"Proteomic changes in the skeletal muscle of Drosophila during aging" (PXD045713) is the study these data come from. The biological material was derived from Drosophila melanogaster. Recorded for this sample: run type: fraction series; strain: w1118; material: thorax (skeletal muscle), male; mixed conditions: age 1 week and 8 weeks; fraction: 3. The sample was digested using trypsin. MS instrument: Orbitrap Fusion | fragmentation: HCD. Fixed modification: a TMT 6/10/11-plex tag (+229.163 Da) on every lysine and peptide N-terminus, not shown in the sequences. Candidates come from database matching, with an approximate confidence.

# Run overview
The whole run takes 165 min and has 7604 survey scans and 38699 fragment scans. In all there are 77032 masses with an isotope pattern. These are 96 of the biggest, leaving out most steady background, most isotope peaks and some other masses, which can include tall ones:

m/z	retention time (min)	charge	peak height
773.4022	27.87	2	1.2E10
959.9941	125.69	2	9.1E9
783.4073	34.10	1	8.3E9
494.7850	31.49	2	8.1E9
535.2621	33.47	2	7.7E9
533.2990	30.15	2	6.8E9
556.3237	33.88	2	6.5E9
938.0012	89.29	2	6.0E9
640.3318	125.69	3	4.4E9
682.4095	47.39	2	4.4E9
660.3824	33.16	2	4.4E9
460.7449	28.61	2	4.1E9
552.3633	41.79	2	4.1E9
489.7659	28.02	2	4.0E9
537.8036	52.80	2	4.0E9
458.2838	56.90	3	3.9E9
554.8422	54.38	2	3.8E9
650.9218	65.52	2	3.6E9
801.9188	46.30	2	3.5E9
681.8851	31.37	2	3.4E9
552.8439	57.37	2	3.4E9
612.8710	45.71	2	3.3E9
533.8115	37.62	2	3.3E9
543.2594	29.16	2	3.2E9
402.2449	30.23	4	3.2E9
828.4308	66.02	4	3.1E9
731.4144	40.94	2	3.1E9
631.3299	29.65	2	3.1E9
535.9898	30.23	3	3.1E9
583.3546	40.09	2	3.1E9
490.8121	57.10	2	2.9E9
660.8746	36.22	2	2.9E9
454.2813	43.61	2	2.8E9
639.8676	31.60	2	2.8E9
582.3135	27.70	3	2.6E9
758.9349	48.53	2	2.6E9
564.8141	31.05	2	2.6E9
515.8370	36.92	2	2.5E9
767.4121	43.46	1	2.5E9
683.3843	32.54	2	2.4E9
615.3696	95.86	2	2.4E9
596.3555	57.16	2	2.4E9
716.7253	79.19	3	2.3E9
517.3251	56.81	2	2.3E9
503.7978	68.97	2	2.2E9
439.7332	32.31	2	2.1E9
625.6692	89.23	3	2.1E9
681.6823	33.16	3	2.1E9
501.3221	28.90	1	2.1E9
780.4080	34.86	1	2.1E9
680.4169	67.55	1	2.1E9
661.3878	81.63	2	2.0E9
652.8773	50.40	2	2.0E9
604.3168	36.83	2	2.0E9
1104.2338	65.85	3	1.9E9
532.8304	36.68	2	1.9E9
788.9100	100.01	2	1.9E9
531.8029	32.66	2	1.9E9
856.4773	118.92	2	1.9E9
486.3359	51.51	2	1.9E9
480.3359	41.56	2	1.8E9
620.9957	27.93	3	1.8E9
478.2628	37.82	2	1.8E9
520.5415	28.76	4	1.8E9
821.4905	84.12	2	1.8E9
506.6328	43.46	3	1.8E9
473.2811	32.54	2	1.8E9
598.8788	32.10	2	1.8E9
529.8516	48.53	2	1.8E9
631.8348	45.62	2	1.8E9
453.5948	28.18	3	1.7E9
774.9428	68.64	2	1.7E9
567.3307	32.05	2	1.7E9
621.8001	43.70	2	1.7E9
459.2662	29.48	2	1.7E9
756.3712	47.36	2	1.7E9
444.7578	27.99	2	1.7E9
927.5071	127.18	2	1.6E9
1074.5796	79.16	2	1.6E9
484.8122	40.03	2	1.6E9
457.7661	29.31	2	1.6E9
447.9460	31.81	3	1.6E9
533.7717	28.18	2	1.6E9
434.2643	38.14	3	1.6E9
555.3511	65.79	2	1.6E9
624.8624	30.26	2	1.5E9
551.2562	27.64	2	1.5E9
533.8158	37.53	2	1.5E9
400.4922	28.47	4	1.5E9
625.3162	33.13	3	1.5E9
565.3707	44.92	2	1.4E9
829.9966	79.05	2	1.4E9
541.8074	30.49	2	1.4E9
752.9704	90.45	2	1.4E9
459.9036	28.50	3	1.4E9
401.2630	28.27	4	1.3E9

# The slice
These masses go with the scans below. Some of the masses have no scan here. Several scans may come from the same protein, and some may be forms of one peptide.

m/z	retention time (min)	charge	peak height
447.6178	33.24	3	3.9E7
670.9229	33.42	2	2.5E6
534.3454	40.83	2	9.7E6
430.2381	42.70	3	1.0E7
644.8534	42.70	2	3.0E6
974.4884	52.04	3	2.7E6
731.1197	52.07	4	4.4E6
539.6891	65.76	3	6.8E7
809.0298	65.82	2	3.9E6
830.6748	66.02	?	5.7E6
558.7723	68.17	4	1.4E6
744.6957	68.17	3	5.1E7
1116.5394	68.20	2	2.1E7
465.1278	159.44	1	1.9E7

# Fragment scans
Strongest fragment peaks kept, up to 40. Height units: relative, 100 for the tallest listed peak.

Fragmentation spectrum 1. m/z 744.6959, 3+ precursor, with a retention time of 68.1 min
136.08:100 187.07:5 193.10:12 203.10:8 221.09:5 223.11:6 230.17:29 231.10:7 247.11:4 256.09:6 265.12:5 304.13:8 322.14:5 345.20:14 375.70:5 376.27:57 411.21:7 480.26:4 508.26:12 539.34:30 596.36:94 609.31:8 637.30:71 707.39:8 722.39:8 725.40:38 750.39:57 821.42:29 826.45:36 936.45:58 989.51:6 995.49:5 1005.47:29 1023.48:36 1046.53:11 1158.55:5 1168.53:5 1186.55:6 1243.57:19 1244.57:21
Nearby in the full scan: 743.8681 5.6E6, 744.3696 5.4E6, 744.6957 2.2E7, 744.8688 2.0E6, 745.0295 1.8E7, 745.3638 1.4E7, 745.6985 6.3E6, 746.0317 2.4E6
Call: DYELADSYGYTEGYK
Probability correct: 99%
From: HL01515p (Dmel\CG5973, Q9VM11)
Explained peaks: {"136.08": "immonium Y", "596.36": "y3", "637.30": "b3", "936.45": "b6", "376.27": "y1", "750.39": "b4", "725.40": "y4", "826.45": "y5", "1023.48": "b7", "539.34": "y2", "821.42": "b5", "1005.47": "b7-H2O", "230.17": "whole tag", "1244.57": "b9 M+1", "1243.57": "b9", "345.20": "b1", "508.26": "b2", "193.10": "int. YG-CO", "1046.53": "y7", "609.31": "a3", "203.10": "int. TE-CO", "304.13": "int. GYT-H2O", "707.39": "y4-H2O", "722.39": "a4", "231.10": "int. TE", "989.51": "y6", "1186.55": "b8", "1168.53": "b8-H2O", "221.09": "int. YG", "1158.55": "a8", "265.12": "int. YT", "187.07": "int. AD", "322.14": "int. GYT", "995.49": "a7", "480.26": "a2", "247.11": "int. YT-H2O"}

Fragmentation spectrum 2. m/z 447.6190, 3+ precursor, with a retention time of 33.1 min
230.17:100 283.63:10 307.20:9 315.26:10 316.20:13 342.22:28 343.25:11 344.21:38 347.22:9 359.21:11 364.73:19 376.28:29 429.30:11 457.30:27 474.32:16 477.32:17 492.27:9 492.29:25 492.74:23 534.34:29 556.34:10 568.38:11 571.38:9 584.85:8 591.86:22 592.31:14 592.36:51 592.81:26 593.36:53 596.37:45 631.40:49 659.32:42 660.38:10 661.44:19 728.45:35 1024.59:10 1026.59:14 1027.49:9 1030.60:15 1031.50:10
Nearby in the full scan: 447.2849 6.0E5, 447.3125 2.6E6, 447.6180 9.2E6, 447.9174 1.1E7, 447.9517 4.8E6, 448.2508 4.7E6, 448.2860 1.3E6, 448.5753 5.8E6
Call: NLRPPGTK
Probability correct: 99%
From: very-long-chain enoyl-CoA reductase (Tecr, Q95R45)
Explained peaks: {"230.17": "whole tag", "631.40": "y4", "596.37": "b3-NH3", "344.21": "b1", "728.45": "y5", "376.28": "y1", "534.34": "y3", "457.30": "b2", "364.73": "y5^2", "477.32": "y2", "316.20": "y4^2", "429.30": "a2", "347.22": "b4-NH3^2", "307.20": "b3^2"}

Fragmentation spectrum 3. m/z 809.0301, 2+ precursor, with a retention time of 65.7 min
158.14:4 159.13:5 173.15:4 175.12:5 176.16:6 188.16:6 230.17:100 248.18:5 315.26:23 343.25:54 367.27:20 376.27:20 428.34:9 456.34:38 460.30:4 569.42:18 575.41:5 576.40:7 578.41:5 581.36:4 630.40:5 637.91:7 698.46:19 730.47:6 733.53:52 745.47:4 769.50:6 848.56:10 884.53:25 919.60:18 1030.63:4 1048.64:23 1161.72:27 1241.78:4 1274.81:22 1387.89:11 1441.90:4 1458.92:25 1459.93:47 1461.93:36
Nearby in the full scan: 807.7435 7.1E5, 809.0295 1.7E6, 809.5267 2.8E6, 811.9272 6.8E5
Call: LIIEADKK
Probability correct: 99%
From: ATP-citrate synthase (Q6AWP8)
Explained peaks: {"230.17": "whole tag", "343.25": "b1", "733.53": "y2", "456.34": "b2", "1161.72": "y6", "884.53": "b6", "315.26": "a1", "1048.64": "y5", "1274.81": "y7", "376.27": "y1", "698.46": "b4", "919.60": "y4", "569.42": "b3", "848.56": "y3", "428.34": "a2", "637.91": "y7^2", "769.50": "b5", "1241.78": "b7", "1030.63": "y5-H2O", "460.30": "y4^2", "581.36": "y6^2"}

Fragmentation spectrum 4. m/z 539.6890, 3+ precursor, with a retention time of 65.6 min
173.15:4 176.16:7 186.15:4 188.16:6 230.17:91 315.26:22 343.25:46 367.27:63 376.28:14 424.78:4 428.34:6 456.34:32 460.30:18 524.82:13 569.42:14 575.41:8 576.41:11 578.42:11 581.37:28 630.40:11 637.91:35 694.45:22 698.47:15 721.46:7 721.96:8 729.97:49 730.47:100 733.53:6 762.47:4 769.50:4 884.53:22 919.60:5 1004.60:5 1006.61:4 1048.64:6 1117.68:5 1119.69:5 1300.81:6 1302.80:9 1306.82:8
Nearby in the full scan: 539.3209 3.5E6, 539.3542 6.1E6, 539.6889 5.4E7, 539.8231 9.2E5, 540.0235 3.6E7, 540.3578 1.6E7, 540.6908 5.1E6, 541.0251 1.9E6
The same neutral mass as scan 3, at another charge and at about the same time. Recurring here: that scan's b6, y1, y2, y4, y4^2, y5, y6^2 and y7^2.
Call: LIIEADKK
Probability correct: 99%
From: ATP-citrate synthase (Q6AWP8)
Explained peaks: {"230.17": "whole tag", "367.27": "y2^2", "343.25": "b1", "637.91": "y7^2", "456.34": "b2", "581.37": "y6^2", "884.53": "b6", "315.26": "a1", "460.30": "y4^2", "698.47": "b4", "376.28": "y1", "569.42": "b3", "524.82": "y5^2", "1048.64": "y5", "733.53": "y2", "428.34": "a2", "919.60": "y4", "424.78": "y3^2", "769.50": "b5"}

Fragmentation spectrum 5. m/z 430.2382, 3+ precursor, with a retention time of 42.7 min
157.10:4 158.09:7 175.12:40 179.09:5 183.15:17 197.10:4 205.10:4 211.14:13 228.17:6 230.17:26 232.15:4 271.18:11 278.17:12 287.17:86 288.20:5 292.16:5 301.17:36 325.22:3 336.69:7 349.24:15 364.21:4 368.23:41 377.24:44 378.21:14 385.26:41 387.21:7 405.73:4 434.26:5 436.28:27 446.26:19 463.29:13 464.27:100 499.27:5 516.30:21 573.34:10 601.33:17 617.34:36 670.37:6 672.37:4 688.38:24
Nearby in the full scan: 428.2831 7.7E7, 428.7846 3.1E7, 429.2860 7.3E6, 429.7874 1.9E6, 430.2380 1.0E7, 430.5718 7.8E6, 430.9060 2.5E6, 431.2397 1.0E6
Call: FSHATMPLR
Probability correct: 99%
From: very-long-chain enoyl-CoA reductase (Tecr, Q95R45)
Explained peaks: {"464.27": "b2", "377.24": "b1", "385.26": "y3", "368.23": "y3-NH3", "175.12": "y1", "301.17": "b3^2", "617.34": "y5", "436.28": "a2", "230.17": "whole tag", "688.38": "y6", "516.30": "y4", "446.26": "b2-H2O", "183.15": "int. PL-CO", "601.33": "b3", "349.24": "a1", "378.21": "b5-H2O^2", "211.14": "int. PL", "271.18": "y2-NH3", "573.34": "a3", "387.21": "b5^2", "336.69": "b4^2", "158.09": "y1-NH3", "670.37": "y6-H2O", "288.20": "y2", "499.27": "y4-NH3", "292.16": "b3-H2O^2", "672.37": "b4"}

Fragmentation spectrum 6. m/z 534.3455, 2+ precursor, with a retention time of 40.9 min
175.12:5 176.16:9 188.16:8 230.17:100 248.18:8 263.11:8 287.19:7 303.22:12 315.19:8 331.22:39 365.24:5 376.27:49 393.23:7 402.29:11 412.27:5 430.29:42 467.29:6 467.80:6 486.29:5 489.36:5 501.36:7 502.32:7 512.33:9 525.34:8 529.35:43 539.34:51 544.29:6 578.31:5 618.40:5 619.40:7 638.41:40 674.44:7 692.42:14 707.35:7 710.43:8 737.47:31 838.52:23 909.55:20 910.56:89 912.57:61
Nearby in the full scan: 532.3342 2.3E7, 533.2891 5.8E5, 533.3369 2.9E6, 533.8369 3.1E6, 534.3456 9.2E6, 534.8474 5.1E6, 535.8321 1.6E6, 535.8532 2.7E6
Call: none found

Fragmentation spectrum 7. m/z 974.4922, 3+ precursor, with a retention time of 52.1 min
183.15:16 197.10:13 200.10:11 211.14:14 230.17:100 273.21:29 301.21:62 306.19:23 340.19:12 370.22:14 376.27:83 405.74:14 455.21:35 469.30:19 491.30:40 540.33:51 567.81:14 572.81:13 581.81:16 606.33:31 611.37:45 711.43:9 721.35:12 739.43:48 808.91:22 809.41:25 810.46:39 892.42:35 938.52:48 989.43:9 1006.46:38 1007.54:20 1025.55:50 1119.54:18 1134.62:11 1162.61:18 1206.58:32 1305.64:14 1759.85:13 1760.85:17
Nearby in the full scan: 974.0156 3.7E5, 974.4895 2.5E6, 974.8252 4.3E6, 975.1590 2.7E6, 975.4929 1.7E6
Call: APAAAQAQSHPLEDVSLNGNDDDK
Probability correct: 99%
From: RE25285p (DS01368.1, Q7KTB0)
Explained peaks: {"230.17": "whole tag", "376.27": "y1", "301.21": "b1", "540.33": "b4", "1025.55": "b9", "739.43": "b6", "938.52": "b8", "611.37": "b5", "491.30": "y2", "810.46": "b7", "1006.46": "y7", "892.42": "y6", "455.21": "int. PLED", "1206.58": "y9", "606.33": "y3", "273.21": "a1", "809.41": "b14^2 M+1", "808.91": "b14^2", "1007.54": "b9-H2O", "469.30": "b3", "1162.61": "b10", "1119.54": "y8", "1760.85": "y14 M+1", "183.15": "int. PL-CO", "581.81": "b10^2", "211.14": "int. PL", "1305.64": "y10", "572.81": "b10-H2O^2", "1759.85": "y14", "721.35": "y4", "340.19": "int. PLE", "1134.62": "a10", "200.10": "int. AQ", "711.43": "a6", "989.43": "y7-NH3"}

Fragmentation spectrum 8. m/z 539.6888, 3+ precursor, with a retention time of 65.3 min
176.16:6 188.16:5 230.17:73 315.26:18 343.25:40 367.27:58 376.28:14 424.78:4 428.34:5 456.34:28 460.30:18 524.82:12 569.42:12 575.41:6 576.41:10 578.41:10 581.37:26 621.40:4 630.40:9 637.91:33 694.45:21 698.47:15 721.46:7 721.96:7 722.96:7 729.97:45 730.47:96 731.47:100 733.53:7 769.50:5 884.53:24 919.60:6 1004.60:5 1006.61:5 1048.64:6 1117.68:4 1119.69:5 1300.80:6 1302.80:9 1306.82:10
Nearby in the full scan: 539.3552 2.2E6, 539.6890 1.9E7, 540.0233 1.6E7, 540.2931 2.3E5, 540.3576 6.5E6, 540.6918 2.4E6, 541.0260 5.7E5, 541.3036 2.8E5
The same precursor as scan 4 and at about the same time. Shared peaks include scan 4's y2^2, y3^2, y4, y4^2, y5, y5^2, y6^2 and y7^2.
Call: LIIEADKK
Probability correct: 99%
From: ATP-citrate synthase (Q6AWP8)
Explained peaks: {"230.17": "whole tag", "367.27": "y2^2", "343.25": "b1", "637.91": "y7^2", "456.34": "b2", "581.37": "y6^2", "884.53": "b6", "315.26": "a1", "460.30": "y4^2", "698.47": "b4", "376.28": "y1", "569.42": "b3", "524.82": "y5^2", "733.53": "y2", "1048.64": "y5", "919.60": "y4", "428.34": "a2", "769.50": "b5", "424.78": "y3^2", "621.40": "b7^2"}

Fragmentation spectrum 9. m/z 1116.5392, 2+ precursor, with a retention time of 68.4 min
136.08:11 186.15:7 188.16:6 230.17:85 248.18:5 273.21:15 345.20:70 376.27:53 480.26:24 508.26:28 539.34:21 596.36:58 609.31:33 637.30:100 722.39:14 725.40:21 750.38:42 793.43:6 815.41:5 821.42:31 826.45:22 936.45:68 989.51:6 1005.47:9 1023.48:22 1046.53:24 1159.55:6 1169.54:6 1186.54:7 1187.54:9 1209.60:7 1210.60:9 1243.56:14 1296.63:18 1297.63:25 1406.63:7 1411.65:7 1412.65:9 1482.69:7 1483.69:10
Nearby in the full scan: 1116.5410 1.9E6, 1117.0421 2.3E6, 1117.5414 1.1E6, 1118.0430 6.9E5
The same neutral mass as scan 1, in a different charge state and at about the same time. Recurring here: scan 1's b9, y1, y2, y3, y4, y5, y6 and y7.
Call: DYELADSYGYTEGYK
Probability correct: 99%
From: HL01515p (Dmel\CG5973, Q9VM11)
Explained peaks: {"637.30": "b3", "230.17": "whole tag", "345.20": "b1", "936.45": "b6", "596.36": "y3", "376.27": "y1", "750.38": "b4", "609.31": "a3", "821.42": "b5", "508.26": "b2", "1297.63": "y9 M+1", "1046.53": "y7", "480.26": "a2", "1023.48": "b7", "826.45": "y5", "539.34": "y2", "725.40": "y4", "1296.63": "y9", "1243.56": "b9", "722.39": "a4", "136.08": "immonium Y", "1483.69": "y11 M+1", "1005.47": "b7-H2O", "1412.65": "y10 M+1", "1210.60": "y8 M+1", "1187.54": "b8 M+1", "1406.63": "b10", "1186.54": "b8", "1482.69": "y11", "1411.65": "y10", "1209.60": "y8", "989.51": "y6", "793.43": "a5"}

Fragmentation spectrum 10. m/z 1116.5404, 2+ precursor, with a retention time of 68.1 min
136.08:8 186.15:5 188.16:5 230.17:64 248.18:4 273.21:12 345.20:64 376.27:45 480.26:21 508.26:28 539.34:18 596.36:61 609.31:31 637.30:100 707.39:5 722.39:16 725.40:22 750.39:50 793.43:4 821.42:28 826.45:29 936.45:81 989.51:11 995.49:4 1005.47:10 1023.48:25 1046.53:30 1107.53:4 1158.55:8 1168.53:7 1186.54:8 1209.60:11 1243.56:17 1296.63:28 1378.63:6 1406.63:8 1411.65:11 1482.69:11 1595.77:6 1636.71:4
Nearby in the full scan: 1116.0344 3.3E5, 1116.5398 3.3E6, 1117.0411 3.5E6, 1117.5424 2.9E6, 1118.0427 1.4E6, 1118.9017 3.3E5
The same neutral mass as scan 1, in a different charge state and at about the same time. The peaks in common include scan 1's b9, y1, y2, y3, y4, y5, y6 and y7.
Call: DYELADSYGYTEGYK
Probability correct: 99%
From: HL01515p (Dmel\CG5973, Q9VM11)
Explained peaks: {"637.30": "b3", "936.45": "b6", "230.17": "whole tag", "345.20": "b1", "596.36": "y3", "750.39": "b4", "376.27": "y1", "609.31": "a3", "1046.53": "y7", "826.45": "y5", "821.42": "b5", "508.26": "b2", "1296.63": "y9", "1023.48": "b7", "725.40": "y4", "480.26": "a2", "539.34": "y2", "1243.56": "b9", "722.39": "a4", "989.51": "y6", "1209.60": "y8", "1482.69": "y11", "1411.65": "y10", "1005.47": "b7-H2O", "1186.54": "b8", "1406.63": "b10", "1158.55": "a8", "136.08": "immonium Y", "1168.53": "b8-H2O", "1595.77": "y12", "1378.63": "a10", "707.39": "y4-H2O", "995.49": "a7", "1107.53": "parent-H2O^2", "793.43": "a5", "1636.71": "b12"}

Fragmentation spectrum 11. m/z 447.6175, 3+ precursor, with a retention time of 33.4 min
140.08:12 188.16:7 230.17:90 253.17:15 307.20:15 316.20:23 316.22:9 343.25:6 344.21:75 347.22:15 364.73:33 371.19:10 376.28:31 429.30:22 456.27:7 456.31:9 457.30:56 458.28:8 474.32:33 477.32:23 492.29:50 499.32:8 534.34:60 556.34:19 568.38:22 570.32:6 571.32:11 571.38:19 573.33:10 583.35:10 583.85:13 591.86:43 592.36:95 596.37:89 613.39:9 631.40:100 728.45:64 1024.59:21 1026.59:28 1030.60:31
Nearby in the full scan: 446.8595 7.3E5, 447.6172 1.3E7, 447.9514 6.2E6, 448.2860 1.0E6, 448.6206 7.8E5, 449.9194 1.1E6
Same precursor as scan 2 and at about the same time. Recurring here: that scan's b3^2, y1, y2, y3, y4, y4^2, y5 and y5^2.
Call: NLRPPGTK
Probability correct: 99%
From: very-long-chain enoyl-CoA reductase (Tecr, Q95R45)
Explained peaks: {"631.40": "y4", "230.17": "whole tag", "596.37": "b3-NH3", "344.21": "b1", "728.45": "y5", "534.34": "y3", "457.30": "b2", "364.73": "y5^2", "376.28": "y1", "477.32": "y2", "316.20": "y4^2", "429.30": "a2", "347.22": "b4-NH3^2", "307.20": "b3^2", "316.22": "a1", "613.39": "b3", "499.32": "y7^2"}

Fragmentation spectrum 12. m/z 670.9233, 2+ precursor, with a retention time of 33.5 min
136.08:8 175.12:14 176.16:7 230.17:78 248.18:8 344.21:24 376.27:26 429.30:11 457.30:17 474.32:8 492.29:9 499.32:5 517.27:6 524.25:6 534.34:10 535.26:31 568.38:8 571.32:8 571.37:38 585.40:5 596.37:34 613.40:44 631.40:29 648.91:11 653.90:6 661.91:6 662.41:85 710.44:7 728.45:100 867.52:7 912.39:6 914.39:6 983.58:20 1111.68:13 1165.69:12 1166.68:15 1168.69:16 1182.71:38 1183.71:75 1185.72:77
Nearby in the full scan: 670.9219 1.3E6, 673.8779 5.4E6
Same neutral mass as scan 11, in a different charge state and at about the same time. Shared peaks include that scan's b1, b2, b3, y1, y3, y4, y5 and y7^2.
Call: NLRPPGTK
Probability correct: 99%
From: very-long-chain enoyl-CoA reductase (Tecr, Q95R45)
Explained peaks: {"728.45": "y5", "662.41": "parent-NH3^2", "230.17": "whole tag", "613.40": "b3", "596.37": "b3-NH3", "631.40": "y4", "376.27": "y1", "344.21": "b1", "457.30": "b2", "429.30": "a2", "534.34": "y3", "867.52": "y6-NH3", "661.91": "parent-H2O^2", "585.40": "a3", "499.32": "y7^2"}

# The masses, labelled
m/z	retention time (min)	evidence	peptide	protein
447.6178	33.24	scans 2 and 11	NLRPPGTK	Tecr
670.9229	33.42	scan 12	NLRPPGTK	Tecr
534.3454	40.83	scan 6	unknown	-
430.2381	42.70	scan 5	FSHATMPLR	Tecr
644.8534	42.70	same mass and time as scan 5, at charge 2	FSHATMPLR	Tecr
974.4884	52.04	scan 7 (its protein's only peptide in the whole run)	APAAAQAQSHPLEDVSLNGNDDDK	RE25285p (Q7KTB0) (rests on one peptide)
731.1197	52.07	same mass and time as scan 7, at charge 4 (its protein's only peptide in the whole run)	APAAAQAQSHPLEDVSLNGNDDDK	RE25285p (Q7KTB0) (rests on one peptide)
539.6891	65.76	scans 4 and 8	LIIEADKK	ATP-citrate synthase (Q6AWP8)
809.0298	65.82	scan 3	LIIEADKK	ATP-citrate synthase (Q6AWP8)
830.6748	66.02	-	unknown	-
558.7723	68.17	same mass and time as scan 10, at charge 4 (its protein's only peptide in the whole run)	DYELADSYGYTEGYK	HL01515p (Q9VM11) (rests on one peptide)
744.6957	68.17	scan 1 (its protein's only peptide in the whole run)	DYELADSYGYTEGYK	HL01515p (Q9VM11) (rests on one peptide)
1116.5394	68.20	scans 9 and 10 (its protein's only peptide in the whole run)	DYELADSYGYTEGYK	HL01515p (Q9VM11) (rests on one peptide)
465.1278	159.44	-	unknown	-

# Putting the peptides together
- Scans 2, 5, 11 and 12: 2 peptides of very-long-chain enoyl-CoA reductase (Tecr, Q95R45). These scans cover residues 151-159 and 215-222 of its 306 residues.